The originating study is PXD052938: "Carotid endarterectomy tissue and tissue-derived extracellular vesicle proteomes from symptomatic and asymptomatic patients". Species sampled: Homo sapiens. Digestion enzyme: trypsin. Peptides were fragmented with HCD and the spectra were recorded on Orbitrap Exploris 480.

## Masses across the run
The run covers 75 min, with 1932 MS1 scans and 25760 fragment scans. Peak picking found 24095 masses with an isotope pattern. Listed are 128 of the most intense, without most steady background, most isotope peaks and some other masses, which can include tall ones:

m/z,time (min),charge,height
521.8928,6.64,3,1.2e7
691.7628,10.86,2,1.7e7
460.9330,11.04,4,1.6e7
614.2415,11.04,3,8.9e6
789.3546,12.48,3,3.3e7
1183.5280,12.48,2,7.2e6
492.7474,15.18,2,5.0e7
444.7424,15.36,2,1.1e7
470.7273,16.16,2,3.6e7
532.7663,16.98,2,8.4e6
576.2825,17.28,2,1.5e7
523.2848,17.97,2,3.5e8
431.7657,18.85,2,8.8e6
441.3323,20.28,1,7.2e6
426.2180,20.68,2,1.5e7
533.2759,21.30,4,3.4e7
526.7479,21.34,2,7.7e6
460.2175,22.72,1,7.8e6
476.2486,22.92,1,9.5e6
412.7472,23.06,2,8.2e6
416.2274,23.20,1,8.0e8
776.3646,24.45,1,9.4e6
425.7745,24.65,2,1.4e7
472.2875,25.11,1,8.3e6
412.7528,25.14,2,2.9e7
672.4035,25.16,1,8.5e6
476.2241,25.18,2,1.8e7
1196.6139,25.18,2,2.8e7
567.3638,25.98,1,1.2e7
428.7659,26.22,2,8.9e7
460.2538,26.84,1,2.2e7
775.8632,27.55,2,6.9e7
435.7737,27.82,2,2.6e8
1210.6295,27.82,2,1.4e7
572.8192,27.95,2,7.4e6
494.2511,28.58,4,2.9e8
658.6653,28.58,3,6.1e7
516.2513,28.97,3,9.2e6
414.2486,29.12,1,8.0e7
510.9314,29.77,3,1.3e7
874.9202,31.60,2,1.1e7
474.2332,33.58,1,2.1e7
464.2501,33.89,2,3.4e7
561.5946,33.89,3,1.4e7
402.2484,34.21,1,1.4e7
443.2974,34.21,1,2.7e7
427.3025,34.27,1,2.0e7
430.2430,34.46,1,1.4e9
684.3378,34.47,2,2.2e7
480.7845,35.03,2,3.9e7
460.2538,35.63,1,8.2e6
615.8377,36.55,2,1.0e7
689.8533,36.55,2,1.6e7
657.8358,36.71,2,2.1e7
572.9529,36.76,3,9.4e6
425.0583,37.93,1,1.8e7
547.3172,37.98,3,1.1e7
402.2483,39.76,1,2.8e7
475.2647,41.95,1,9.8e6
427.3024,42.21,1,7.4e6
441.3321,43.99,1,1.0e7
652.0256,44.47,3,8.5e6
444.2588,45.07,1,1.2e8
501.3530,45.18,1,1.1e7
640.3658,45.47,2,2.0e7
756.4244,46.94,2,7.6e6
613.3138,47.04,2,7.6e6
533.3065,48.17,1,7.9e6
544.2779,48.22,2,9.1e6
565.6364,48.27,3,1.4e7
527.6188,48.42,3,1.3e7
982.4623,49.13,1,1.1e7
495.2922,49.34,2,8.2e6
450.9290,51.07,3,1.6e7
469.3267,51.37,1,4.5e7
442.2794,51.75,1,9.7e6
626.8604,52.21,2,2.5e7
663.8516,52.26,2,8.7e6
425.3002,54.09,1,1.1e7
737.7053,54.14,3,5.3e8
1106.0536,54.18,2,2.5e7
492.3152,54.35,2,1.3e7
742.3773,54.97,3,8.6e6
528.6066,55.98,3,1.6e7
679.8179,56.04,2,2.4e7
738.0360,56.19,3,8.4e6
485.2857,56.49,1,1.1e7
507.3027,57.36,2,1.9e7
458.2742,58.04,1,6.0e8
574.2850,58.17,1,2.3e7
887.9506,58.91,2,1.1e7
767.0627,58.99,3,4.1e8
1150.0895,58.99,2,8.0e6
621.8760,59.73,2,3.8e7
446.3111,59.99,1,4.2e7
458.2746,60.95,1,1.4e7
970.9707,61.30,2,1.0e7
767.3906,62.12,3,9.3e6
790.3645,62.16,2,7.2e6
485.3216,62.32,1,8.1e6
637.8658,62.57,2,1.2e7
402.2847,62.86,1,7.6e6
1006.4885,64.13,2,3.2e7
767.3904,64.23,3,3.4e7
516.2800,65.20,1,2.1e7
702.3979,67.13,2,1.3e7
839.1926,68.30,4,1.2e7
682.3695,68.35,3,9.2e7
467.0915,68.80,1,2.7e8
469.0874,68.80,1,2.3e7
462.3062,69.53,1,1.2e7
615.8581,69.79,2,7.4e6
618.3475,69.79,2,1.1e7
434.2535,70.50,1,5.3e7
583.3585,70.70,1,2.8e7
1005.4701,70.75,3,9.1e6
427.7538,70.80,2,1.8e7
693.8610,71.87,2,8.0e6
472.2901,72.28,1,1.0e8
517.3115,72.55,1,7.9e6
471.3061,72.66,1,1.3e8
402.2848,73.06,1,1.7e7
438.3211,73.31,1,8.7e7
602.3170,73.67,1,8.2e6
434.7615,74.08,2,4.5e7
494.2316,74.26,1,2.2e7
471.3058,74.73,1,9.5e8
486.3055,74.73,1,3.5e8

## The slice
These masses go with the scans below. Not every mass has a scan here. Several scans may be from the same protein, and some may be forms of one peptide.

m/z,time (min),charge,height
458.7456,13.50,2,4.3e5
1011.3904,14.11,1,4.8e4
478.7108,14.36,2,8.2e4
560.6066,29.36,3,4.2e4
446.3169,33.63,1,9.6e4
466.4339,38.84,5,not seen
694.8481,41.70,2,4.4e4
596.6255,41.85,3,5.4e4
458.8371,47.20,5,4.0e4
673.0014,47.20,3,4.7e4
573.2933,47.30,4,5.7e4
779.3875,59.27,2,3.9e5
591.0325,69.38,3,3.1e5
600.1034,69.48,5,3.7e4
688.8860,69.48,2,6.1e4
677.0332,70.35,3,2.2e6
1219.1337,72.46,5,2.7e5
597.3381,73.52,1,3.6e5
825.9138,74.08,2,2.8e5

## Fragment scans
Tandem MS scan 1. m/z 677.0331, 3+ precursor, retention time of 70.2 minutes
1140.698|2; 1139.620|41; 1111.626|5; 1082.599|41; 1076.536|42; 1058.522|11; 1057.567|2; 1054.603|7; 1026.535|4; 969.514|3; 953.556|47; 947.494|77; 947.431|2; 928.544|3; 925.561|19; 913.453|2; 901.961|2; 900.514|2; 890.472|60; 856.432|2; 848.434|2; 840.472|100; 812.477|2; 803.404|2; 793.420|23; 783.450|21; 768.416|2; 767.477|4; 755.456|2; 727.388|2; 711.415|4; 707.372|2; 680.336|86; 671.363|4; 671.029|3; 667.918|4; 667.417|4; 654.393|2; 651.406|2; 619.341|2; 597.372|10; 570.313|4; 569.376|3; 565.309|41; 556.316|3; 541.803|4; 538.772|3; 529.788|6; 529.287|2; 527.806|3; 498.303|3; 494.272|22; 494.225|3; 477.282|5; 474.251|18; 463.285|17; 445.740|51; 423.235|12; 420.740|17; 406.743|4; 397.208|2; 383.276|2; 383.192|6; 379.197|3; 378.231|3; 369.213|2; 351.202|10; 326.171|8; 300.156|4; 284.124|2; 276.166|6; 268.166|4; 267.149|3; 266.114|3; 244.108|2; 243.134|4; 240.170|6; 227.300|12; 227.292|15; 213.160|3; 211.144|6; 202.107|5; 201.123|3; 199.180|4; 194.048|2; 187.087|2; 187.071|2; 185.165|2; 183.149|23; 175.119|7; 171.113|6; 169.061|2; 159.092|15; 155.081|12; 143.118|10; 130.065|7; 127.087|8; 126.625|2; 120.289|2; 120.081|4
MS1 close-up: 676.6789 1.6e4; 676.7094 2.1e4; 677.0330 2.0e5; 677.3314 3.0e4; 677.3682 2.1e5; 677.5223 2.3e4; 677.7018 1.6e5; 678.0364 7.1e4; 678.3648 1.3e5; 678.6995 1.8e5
Potential peptides:
1. LIRDVWGIEGPIDAAFTR: confident
From: Vitronectin (VTN, P04004)
Fragment annotation:
- y1, 175.12
- y2, 276.17
- y3, 423.24
- y4, 494.27
- y5, 565.31
- y6, 680.34
- y7, 793.42
- y8, 890.47
- y8++, 445.74
- y9, 947.49
- y9++, 474.25
- y10, 1076.54
- y10++, 538.77
- y16++, 901.96
- b3, 383.28
- b4, 498.30
- b5, 597.37
- b6, 783.45
- b7, 840.47
- b7++, 420.74
- b8, 953.56
- b8++, 477.28
- b9, 1082.60
- b9++, 541.80
- b10, 1139.62
- b10++, 570.31
- b14++, 768.42
- y10-H2O, 1058.52
- a2, 199.18
- a5, 569.38
- a6, 755.46
- a7, 812.48
- a8, 925.56
- a9, 1054.60
- a10, 1111.63
- precursor-H2O+++, 671.03
- precursor-NH3+++, 671.36
- internal GP-CO, 127.09
- internal GI-CO, 143.12
- internal GP, 155.08
- internal EG-H2O, 169.06
- internal GI, 171.11
- internal PI-CO, 183.15
- internal EG, 187.07
- internal PI, 211.14
- internal IE, 243.13
- internal WG, 244.11
- internal EGP-H2O, 266.11
- internal GPI, 268.17
- internal EGP, 284.12
- internal GIE, 300.16
- internal PID, 326.17
- internal GPID, 383.19
- internal IEGP, 397.21
- F immonium, 120.08
- W immonium, 159.09

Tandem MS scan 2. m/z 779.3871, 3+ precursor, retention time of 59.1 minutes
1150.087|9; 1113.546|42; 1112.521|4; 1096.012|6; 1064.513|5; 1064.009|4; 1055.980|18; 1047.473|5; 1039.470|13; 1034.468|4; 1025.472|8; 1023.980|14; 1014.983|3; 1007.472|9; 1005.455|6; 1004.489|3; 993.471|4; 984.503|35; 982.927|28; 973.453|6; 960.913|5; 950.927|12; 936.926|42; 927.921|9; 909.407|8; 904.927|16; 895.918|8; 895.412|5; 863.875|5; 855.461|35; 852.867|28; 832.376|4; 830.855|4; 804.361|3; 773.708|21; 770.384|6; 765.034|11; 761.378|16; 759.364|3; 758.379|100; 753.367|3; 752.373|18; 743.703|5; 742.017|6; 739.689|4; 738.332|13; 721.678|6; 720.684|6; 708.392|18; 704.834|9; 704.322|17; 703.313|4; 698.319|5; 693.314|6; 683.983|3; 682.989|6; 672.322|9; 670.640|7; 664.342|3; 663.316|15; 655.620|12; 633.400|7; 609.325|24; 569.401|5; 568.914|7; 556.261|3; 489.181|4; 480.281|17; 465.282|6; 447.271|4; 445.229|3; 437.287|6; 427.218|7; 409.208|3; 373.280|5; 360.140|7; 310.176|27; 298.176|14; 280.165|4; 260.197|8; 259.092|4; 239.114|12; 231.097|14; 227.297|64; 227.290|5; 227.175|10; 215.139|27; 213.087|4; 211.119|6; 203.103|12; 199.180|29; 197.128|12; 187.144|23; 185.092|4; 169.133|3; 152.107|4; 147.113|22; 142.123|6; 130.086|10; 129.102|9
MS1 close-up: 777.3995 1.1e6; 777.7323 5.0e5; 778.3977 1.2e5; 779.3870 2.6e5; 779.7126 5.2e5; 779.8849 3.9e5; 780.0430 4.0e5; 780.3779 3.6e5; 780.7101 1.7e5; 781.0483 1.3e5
Potential peptides:
1. ETETLGALREMQDKVLDMEK: possible
From: EVI5-like protein (EVI5L, Q96CN4), if the peptide is right
Fragment annotation:
- y1, 147.11
- y12++, 761.38
- b2, 231.10
- b3, 360.14
- y1-H2O, 129.10
- y1-NH3, 130.09
- y12-H2O++, 752.37
- b2-H2O, 213.09
- b5-H2O, 556.26
- a2, 203.10
- precursor-NH3+++, 773.71

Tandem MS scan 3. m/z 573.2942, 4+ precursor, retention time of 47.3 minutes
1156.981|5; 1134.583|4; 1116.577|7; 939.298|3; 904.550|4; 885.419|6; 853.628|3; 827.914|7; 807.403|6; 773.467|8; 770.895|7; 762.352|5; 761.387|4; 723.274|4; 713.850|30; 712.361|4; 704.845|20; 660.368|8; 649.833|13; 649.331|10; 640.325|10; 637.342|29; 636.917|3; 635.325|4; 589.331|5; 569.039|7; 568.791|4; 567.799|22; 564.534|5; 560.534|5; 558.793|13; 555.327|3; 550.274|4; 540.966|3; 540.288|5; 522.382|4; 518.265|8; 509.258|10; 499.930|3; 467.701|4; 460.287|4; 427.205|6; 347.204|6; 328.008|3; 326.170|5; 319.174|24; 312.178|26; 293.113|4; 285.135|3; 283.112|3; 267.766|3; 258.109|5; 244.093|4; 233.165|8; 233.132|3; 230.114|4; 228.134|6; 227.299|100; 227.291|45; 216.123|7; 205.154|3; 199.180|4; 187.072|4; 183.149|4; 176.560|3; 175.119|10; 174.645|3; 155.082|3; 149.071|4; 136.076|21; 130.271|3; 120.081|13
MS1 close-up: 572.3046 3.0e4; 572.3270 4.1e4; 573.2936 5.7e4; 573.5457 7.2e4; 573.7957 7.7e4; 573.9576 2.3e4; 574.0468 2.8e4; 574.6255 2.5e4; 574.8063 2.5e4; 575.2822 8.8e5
Potential peptides:
1. EGAIHREELVYELNPLDHR: confident
From: Complement C4-B (C4B, P0C0L5) (or a close relative)
Fragment annotation:
- y1, 175.12
- y2, 312.18
- y3, 427.21
- y4, 540.29
- y5, 637.34
- y5++, 319.17
- y12+++, 499.93
- b2, 187.07
- b3, 258.11
- b9++, 518.27
- b10, 1134.58
- b10++, 567.80
- b11++, 649.33
- b12++, 713.85
- b9-H2O++, 509.26
- b10-H2O, 1116.58
- b10-H2O++, 558.79
- b11-H2O++, 640.33
- b12-H2O++, 704.85
- b13-H2O++, 761.39
- a3, 230.11
- precursor-H2O++++, 568.79
- precursor-NH3++++, 569.04
- internal LN, 228.13
- internal YE, 293.11
- internal PLD, 326.17
- Y immonium, 136.08
- b11++ M+1, 649.83
Further peaks fit a co-eluting peptide: TQEQLALEM(+15.99)AELTAR (3+), giving y3 347.20, y4 460.29, y5 589.33, y6 660.37, y7 807.40

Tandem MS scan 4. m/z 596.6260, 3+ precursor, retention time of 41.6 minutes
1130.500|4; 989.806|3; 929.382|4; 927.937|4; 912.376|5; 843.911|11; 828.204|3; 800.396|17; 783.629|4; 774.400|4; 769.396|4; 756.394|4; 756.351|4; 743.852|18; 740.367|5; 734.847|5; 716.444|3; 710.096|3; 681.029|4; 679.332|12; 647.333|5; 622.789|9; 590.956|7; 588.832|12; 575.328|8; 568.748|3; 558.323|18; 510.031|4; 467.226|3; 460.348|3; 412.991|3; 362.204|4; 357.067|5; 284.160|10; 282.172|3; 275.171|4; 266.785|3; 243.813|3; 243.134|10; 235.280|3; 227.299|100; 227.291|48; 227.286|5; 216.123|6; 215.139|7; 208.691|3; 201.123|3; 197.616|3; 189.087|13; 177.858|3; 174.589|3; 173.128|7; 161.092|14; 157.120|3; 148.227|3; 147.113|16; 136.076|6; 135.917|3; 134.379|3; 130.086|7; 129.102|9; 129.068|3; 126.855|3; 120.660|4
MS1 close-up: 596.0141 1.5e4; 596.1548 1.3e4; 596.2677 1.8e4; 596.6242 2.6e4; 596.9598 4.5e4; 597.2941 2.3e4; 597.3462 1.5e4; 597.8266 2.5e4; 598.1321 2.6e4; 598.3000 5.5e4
Potential peptides:
1. TSLELWM(+15.99)HTDPVSQK: confident
From: Nicastrin (NCSTN, Q92542)
Fragment annotation:
- y1, 147.11
- y2, 275.17
- y3, 362.20
- y5, 558.32
- y7, 774.40
- y10++, 622.79
- y11++, 679.33
- y12++, 743.85
- y13++, 800.40
- y14++, 843.91
- b2, 189.09
- y1-H2O, 129.10
- y1-NH3, 130.09
- y7-H2O, 756.39
- y11-CH4SO++, 647.33
- y12-H2O++, 734.85
- b3-H2O, 284.16
- a2, 161.09
- precursor-NH3+++, 590.96

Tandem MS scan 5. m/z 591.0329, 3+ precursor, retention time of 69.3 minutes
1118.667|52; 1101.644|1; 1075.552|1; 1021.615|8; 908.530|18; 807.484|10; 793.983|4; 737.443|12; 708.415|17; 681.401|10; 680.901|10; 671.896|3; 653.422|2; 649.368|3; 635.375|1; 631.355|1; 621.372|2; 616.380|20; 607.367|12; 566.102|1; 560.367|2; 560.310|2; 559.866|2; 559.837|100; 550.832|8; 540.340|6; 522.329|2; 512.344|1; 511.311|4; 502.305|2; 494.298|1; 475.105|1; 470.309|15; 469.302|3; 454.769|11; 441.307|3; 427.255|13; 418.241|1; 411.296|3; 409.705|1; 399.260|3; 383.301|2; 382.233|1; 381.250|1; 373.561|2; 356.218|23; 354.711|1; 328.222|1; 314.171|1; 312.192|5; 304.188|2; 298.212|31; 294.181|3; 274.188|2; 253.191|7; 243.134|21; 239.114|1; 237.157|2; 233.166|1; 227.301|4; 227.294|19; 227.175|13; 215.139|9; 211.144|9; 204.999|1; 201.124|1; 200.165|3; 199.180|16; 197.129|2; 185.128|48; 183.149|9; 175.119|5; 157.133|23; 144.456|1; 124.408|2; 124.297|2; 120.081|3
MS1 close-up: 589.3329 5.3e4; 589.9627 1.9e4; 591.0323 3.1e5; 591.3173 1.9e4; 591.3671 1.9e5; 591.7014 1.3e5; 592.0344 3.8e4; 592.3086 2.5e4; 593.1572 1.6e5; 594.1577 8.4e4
Potential peptides:
1. IALLEIPLTVTHPVVR: confident
From: Alpha-2-macroglobulin (A2M, P01023)
Fragment annotation:
- y1, 175.12
- y2, 274.19
- y4, 470.31
- y5, 607.37
- y5++, 304.19
- y6, 708.42
- y6++, 354.71
- y7, 807.48
- y8, 908.53
- y8++, 454.77
- y9, 1021.62
- y9++, 511.31
- y10, 1118.67
- y10++, 559.84
- y11++, 616.38
- y12++, 680.90
- y13++, 737.44
- y14++, 793.98
- b2, 185.13
- b3, 298.21
- b4, 411.30
- b5, 540.34
- b6, 653.42
- y9-H2O++, 502.31
- y10-NH3, 1101.64
- y10-H2O++, 550.83
- y12-H2O++, 671.90
- b5-H2O, 522.33
- a2, 157.13
- a4, 383.30
- a5, 512.34
- internal IP-CO, 183.15
- internal PV, 197.13
- internal LL-CO, 199.18
- internal TV, 201.12
- internal IP, 211.14
- internal LT, 215.14
- internal LL, 227.18
- internal TH, 239.11
- internal LE, 243.13
- internal PLT-H2O, 294.18
- internal PLT, 312.19
- internal LLE, 356.22
- internal ALLE, 427.26
- internal LLEI, 469.30
- internal PLTVTH, 649.37
- y12++ M+1, 681.40

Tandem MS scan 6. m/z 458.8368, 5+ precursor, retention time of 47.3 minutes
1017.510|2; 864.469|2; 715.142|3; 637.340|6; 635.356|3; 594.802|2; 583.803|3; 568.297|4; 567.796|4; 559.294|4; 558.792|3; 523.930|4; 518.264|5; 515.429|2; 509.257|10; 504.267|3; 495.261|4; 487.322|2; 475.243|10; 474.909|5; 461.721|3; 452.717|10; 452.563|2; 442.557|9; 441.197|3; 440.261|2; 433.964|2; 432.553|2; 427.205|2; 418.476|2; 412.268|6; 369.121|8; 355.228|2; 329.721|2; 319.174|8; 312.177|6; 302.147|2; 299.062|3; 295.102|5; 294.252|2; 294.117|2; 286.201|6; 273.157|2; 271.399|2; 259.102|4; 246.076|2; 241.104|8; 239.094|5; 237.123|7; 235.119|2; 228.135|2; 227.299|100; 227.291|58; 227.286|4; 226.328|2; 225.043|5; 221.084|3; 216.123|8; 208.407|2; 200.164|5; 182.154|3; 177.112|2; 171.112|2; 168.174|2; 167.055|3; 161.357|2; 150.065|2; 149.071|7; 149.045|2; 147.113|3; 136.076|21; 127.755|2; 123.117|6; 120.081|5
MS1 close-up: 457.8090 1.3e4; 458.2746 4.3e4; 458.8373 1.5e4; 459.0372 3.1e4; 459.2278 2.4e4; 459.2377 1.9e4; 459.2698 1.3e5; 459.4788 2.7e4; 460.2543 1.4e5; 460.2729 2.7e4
Same neutral mass as scan 3, in a different charge state and at about the same time. The peaks in common include scan 3's b9++, b10++, y2, y3, y5 and y5++.
Potential peptides:
1. EGAIHREELVYELNPLDHR: probable
From: Complement C4-B (C4B, P0C0L5) (or a close relative)
Fragment annotation:
- y2, 312.18
- y3, 427.21
- y5, 637.34
- y5++, 319.17
- y7, 864.47
- b8++, 461.72
- b9++, 518.26
- b10++, 567.80
- b8-H2O++, 452.72
- b9-H2O, 1017.51
- b9-H2O++, 509.26
- b10-H2O++, 558.79
- Y immonium, 136.08
- b10++ M+1, 568.30

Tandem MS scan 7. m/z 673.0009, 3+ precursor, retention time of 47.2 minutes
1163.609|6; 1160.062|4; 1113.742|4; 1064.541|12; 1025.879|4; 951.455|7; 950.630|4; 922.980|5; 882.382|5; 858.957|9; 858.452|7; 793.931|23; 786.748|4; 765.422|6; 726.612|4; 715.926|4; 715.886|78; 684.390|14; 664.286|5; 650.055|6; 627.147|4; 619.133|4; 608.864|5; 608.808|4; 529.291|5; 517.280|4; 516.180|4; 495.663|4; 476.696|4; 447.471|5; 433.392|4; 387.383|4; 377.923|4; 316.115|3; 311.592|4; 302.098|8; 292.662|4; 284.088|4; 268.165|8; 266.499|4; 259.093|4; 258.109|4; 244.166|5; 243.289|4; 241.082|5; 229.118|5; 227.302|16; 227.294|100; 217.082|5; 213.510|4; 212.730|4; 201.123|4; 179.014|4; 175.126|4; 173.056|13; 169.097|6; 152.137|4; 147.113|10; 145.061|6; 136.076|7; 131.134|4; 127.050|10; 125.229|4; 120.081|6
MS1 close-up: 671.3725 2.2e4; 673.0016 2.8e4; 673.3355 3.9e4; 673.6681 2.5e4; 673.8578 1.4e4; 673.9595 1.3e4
Potential peptides:
1. GDEEGVPAVVIDM(+15.99)SGLREK: confident
From: Plastin-2 (LCP1, P13796)
Fragment annotation:
- y1, 147.11
- y8, 951.46
- y9, 1064.54
- y10, 1163.61
- y13++, 715.89
- y14++, 765.42
- y15++, 793.93
- y16++, 858.45
- y17++, 922.98
- b2, 173.06
- b3, 302.10
- b3-H2O, 284.09
- a2, 145.06
- internal VPA, 268.17
- internal EEG, 316.12
- y16++ M+1, 858.96

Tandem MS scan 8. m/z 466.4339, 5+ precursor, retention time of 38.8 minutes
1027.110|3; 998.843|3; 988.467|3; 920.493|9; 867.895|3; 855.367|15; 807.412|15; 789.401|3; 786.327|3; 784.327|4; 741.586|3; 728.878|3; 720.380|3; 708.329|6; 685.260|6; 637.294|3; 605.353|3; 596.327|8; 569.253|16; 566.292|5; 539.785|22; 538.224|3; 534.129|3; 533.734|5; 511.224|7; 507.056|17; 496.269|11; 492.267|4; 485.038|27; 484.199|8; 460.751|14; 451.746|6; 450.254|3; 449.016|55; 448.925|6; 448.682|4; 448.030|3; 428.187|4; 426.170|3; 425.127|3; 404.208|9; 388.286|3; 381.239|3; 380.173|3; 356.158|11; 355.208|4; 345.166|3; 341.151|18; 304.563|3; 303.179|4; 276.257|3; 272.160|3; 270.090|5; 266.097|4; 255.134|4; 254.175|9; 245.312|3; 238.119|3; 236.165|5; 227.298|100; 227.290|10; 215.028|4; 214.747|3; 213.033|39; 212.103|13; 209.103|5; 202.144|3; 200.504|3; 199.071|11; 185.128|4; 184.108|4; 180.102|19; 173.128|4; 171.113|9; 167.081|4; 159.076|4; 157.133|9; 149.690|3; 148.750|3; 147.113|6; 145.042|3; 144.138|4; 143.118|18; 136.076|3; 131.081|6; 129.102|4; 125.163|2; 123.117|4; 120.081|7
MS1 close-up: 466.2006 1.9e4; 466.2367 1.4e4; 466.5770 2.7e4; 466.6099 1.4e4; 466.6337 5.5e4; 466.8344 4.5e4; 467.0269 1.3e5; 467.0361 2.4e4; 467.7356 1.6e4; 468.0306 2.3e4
Potential peptides:
1. AVAHVDDM(+15.99)PNALSALSDLHAHK: confident
From: Hemoglobin subunit alpha (HBA1, P69905) (or a close relative)
Fragment annotation:
- y1, 147.11
- y3, 355.21
- y4, 492.27
- y5, 605.35
- y5++, 303.18
- y6, 720.38
- y7, 807.41
- y7++, 404.21
- y8, 920.49
- y8++, 460.75
- y9++, 496.27
- y10++, 539.79
- y11++, 596.33
- b2, 171.11
- b7, 708.33
- b8, 855.37
- b8++, 428.19
- b10++, 533.73
- b11++, 569.25
- y1-H2O, 129.10
- y7-H2O, 789.40
- y8-H2O++, 451.75
- y14-NH3++, 728.88
- a2, 143.12
- internal ALS, 272.16

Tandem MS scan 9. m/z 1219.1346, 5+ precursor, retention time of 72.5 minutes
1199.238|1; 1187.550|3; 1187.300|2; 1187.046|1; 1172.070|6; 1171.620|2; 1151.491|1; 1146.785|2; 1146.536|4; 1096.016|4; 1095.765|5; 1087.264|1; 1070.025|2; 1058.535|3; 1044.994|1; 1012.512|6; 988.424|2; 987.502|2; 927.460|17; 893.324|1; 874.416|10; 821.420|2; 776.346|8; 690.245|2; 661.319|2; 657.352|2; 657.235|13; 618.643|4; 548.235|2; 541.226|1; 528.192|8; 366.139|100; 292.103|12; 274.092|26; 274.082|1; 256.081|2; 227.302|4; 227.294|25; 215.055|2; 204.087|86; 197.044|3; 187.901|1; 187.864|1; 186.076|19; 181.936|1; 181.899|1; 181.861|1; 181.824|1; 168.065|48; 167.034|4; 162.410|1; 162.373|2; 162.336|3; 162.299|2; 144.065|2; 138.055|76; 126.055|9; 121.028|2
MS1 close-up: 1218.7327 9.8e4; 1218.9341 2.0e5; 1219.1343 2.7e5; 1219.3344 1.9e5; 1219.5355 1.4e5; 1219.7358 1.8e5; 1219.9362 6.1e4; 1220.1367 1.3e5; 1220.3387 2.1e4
Potential peptides: no reliable match

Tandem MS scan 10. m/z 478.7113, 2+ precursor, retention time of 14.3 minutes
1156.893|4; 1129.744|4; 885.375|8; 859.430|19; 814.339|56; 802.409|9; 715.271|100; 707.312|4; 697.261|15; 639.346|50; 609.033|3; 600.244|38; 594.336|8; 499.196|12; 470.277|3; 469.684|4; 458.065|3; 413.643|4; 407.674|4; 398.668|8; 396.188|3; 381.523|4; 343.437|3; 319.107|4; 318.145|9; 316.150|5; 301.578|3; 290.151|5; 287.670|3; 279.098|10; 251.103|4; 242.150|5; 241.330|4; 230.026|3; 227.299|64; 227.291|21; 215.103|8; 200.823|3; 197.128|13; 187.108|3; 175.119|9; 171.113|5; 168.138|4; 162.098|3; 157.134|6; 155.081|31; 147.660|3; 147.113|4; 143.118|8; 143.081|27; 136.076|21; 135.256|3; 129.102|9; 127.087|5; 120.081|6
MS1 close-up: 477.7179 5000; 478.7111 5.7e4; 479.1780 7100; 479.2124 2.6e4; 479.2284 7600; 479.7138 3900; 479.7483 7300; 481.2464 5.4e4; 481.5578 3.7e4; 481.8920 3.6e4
Potential peptides: unassigned

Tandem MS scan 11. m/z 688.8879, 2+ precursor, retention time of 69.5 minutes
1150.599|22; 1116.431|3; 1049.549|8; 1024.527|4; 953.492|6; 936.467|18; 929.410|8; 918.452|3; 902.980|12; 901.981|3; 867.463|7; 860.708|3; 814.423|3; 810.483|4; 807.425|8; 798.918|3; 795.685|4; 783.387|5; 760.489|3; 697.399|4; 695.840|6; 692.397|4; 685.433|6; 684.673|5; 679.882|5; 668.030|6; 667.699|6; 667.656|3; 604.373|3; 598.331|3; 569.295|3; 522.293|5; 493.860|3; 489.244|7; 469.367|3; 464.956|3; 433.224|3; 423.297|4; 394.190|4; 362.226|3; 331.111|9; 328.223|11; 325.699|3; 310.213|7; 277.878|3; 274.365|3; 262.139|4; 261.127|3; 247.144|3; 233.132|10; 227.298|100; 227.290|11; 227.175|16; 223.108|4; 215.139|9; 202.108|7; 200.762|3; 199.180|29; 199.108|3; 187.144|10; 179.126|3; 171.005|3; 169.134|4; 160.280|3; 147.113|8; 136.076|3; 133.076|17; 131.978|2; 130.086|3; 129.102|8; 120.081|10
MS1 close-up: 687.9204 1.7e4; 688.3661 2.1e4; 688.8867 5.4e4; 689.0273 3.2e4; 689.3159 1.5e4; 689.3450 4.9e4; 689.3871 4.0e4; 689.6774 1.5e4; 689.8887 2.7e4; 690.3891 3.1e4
Potential peptides:
1. ILTIEDGIFEVK: confident
From: Heat shock cognate 71 kDa protein (HSPA8, P11142) (or a close relative)
Fragment annotation:
- y1, 147.11
- y4, 522.29
- y6, 692.40
- y7, 807.43
- y8, 936.47
- y9, 1049.55
- y10, 1150.60
- b2, 227.18
- b3, 328.22
- y1-H2O, 129.10
- y1-NH3, 130.09
- y8-H2O, 918.45
- b3-H2O, 310.21
- b4-H2O, 423.30
- a2, 199.18
- precursor-H2O++, 679.88
- F immonium, 120.08

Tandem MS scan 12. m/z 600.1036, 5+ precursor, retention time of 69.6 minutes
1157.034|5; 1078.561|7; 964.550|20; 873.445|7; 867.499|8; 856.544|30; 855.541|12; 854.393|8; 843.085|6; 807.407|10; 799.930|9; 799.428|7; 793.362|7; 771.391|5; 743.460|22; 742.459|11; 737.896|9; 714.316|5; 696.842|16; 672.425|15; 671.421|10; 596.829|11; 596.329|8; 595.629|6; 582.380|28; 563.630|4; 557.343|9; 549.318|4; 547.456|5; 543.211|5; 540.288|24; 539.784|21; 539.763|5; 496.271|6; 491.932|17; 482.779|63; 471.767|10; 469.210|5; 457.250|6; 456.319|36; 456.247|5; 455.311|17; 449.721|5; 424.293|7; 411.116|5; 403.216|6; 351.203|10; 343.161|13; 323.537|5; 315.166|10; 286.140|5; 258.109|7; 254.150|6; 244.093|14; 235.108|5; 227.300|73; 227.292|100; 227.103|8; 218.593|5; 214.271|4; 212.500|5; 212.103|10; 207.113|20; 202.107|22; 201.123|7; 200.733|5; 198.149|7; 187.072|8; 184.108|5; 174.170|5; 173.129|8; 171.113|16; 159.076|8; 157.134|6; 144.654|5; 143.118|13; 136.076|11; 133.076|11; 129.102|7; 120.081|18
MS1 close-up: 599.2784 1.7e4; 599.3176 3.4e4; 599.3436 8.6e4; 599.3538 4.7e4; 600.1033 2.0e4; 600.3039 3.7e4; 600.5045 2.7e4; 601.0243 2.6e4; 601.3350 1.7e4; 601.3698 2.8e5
Against scan 8, this peptide measures about 668.35 Da heavier. Shared peaks include scan 8's y7, y9++, y10++ and y11++.
Potential peptides:
1. VADALTNAVAHVDDMPNALSALSDLHAHK: probable
From: Hemoglobin subunit alpha (HBA1, P69905) (or a close relative)
Fragment annotation:
- y7, 807.41
- y9++, 496.27
- y10, 1078.56
- y10++, 539.78
- y11++, 596.33
- y14+++, 491.93
- y22+++, 771.39
- y24+++, 843.09
- b2, 171.11
- b3, 286.14
- b14++, 696.84
- y1-H2O, 129.10
- a2, 143.12
- y10++ M+1, 540.29
- y11++ M+1, 596.83

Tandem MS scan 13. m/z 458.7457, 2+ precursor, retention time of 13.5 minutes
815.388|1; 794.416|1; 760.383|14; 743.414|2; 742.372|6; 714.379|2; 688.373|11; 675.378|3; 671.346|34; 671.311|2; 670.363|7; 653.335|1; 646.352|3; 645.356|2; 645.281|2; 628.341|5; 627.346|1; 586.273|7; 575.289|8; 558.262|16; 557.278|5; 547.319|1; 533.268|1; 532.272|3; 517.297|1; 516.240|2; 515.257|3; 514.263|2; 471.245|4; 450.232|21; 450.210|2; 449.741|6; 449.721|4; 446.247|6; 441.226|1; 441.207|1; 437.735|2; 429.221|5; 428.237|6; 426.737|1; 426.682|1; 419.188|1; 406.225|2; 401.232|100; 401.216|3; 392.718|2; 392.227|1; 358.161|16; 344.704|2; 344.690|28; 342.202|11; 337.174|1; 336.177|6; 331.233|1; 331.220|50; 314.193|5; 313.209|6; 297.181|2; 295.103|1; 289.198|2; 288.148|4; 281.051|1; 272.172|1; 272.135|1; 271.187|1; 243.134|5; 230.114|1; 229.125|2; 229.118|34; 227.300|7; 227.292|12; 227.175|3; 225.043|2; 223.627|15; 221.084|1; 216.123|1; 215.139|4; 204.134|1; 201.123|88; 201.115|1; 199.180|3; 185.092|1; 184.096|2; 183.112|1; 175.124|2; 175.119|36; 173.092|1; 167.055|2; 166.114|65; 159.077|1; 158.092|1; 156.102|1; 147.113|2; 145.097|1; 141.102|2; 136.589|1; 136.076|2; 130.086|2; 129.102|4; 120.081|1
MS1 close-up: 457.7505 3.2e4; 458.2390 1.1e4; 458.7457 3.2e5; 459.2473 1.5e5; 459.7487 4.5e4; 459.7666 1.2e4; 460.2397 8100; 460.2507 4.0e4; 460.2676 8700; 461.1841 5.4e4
Potential peptides:
1. DLIERDR: confident
From: Aldehyde dehydrogenase 1A1 (ALDH1A1, P00352) (or a close relative)
Fragment annotation:
- y1, 175.12
- y3, 446.25
- y4, 575.29
- y4++, 288.15
- y5, 688.37
- y5++, 344.69
- y6++, 401.23
- b2, 229.12
- b3, 342.20
- b4, 471.25
- b5, 627.35
- b6, 742.37
- y1-NH3, 158.09
- y2-H2O, 272.14
- y3-H2O, 428.24
- y3-NH3, 429.22
- y4-H2O, 557.28
- y4-NH3, 558.26
- y5-H2O, 670.36
- y5-NH3, 671.35
- y5-NH3++, 336.18
- y6-H2O++, 392.23
- y6-NH3++, 392.72
- a2, 201.12
- a6, 714.38
- precursor-H2O++, 449.74
- precursor-NH3++, 450.23
- internal LI-CO, 199.18
- internal IE-CO, 215.14
- internal LI, 227.18
- internal IE, 243.13
- internal IERD, 514.26

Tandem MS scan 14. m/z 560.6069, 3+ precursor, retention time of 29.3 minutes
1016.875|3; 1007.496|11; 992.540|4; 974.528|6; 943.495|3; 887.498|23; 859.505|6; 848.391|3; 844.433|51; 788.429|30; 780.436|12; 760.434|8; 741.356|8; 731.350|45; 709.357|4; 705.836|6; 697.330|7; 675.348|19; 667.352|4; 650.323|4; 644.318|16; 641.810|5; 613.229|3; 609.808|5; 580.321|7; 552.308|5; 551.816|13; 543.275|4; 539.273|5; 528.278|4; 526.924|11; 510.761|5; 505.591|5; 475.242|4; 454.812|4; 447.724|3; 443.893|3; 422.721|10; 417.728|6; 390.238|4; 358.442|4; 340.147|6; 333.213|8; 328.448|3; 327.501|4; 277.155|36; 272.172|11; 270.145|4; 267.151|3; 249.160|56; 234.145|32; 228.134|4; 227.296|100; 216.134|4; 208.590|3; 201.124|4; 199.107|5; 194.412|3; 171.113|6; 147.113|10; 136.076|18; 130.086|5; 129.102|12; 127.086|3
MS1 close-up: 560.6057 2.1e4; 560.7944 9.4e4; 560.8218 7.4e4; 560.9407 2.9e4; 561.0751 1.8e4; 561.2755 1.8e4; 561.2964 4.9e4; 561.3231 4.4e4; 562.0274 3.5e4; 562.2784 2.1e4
Potential peptides:
1. TPAQFDADELRAAM(+15.99)K: confident
From: Annexin A1 (ANXA1, P04083)
Fragment annotation:
- y1, 147.11
- y7++, 417.73
- y8++, 475.24
- y9++, 510.76
- y11++, 641.81
- y12++, 705.84
- y13++, 741.36
- y14+++, 526.92
- b2, 199.11
- b3, 270.15
- y1-H2O, 129.10
- y1-NH3, 130.09
- y11-CH4SO++, 609.81
- y12-NH3++, 697.33
- y13-CH4SO++, 709.36
- a2, 171.11
- precursor-CH4SO+++, 539.27

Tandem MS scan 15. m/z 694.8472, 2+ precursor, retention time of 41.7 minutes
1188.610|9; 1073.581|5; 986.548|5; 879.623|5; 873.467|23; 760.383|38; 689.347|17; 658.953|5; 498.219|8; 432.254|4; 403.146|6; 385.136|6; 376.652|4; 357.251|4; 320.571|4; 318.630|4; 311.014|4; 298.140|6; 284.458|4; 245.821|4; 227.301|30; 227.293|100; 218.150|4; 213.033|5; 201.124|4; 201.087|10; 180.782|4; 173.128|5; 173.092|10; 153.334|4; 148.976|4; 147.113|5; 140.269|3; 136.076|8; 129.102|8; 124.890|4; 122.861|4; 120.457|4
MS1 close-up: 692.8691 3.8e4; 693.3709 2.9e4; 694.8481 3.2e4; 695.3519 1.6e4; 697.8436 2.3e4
Potential peptides:
1. AEDSLLAAEEAAAK: confident
From: Isoform 6 of Tropomyosin alpha-1 chain (TPM1, P09493-6)
Fragment annotation:
- y1, 147.11
- y2, 218.15
- y7, 689.35
- y8, 760.38
- y9, 873.47
- y10, 986.55
- y11, 1073.58
- y12, 1188.61
- b2, 201.09
- b4, 403.15
- y1-H2O, 129.10
- y2-NH3, 201.12
- b4-H2O, 385.14
- b5-H2O, 498.22
- a2, 173.09

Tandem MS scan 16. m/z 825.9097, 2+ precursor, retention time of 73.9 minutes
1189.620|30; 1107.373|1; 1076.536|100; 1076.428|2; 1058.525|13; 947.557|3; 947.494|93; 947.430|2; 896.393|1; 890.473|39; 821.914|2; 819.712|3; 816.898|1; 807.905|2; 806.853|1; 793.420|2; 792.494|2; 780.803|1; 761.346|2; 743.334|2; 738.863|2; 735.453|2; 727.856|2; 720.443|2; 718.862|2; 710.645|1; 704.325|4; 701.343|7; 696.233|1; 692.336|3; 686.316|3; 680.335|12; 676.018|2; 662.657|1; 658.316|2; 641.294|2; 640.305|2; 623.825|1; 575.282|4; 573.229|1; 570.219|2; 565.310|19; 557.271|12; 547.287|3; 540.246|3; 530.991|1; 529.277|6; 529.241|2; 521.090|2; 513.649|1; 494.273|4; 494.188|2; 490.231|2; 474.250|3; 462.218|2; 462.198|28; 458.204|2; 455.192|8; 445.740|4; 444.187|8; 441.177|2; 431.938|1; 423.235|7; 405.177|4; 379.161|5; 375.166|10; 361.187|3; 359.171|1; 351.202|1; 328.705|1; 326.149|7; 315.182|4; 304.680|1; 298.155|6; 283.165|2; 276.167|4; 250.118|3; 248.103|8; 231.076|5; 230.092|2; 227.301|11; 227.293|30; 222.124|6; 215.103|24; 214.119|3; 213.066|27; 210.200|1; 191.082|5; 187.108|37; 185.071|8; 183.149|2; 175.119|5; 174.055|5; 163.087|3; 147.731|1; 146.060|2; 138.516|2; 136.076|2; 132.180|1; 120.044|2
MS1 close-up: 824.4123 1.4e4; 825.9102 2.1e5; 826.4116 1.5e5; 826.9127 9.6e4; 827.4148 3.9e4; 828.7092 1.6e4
Relative to scan 1, this peptide measures about 378.27 Da lighter. Recurring here: scan 1's y5, y6, y7, y8, y8++, y9, y9++ and y10. Shifted by that mass: that scan's b6 to 405.18 (b3 here), b7 to 462.20 (b4 here), b8 to 575.28 (b5 here), b9 to 704.33 (b6 here), b10 to 761.35 (b7 here).
Potential peptides:
1. DVW(+3.99)GIEGPIDAAFTR: probable
From: Vitronectin (VTN, P04004)
Fragment annotation:
- y1, 175.12
- y2, 276.17
- y3, 423.24
- y4, 494.27
- y5, 565.31
- y6, 680.34
- y7, 793.42
- y8, 890.47
- y8++, 445.74
- y9, 947.49
- y9++, 474.25
- y10, 1076.54
- y11, 1189.62
- y12++, 623.83
- y13++, 718.86
- b2, 215.10
- b3, 405.18
- b4, 462.20
- b5, 575.28
- b6, 704.33
- b7, 761.35
- y10-H2O, 1058.53
- b4-H2O, 444.19
- b5-H2O, 557.27
- b6-H2O, 686.32
- b7-H2O, 743.33
- a2, 187.11
- a5, 547.29
- precursor-H2O++, 816.90
- internal W(+3.99)G, 248.10
- internal W(+3.99)GI, 361.19
- internal W(+3.99)GIE, 490.23

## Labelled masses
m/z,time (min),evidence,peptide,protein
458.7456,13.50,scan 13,DLIERDR,ALDH1A1 (or a close relative)
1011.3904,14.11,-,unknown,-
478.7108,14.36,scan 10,unknown,-
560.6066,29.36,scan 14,TPAQFDADELRAAM(+15.99)K,ANXA1
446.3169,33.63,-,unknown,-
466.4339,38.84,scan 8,AVAHVDDM(+15.99)PNALSALSDLHAHK,HBA1 (or a close relative)
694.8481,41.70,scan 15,AEDSLLAAEEAAAK,TPM1
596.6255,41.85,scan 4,TSLELWM(+15.99)HTDPVSQK,NCSTN
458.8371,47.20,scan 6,EGAIHREELVYELNPLDHR,C4B (or a close relative)
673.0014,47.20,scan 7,GDEEGVPAVVIDM(+15.99)SGLREK,LCP1
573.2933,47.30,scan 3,EGAIHREELVYELNPLDHR,C4B (or a close relative)
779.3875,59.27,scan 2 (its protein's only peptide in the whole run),ETETLGALREMQDKVLDMEK (uncertain),"EVI5L, if the peptide is right (rests on one peptide)"
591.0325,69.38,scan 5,IALLEIPLTVTHPVVR,A2M
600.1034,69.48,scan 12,VADALTNAVAHVDDMPNALSALSDLHAHK,HBA1 (or a close relative)
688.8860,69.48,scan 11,ILTIEDGIFEVK,HSPA8 (or a close relative)
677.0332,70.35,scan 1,LIRDVWGIEGPIDAAFTR,VTN
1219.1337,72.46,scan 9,unknown,-
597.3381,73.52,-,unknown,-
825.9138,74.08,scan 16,DVW(+3.99)GIEGPIDAAFTR,VTN

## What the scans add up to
- Scans 1 and 16: 2 peptides of Vitronectin (VTN, P04004). These scans cover residues 195-212 of its 478 residues.
- Scans 8 and 12: 2 peptides of Hemoglobin subunit alpha (HBA1, P69905). These scans cover residues 63-91 of its 142 residues.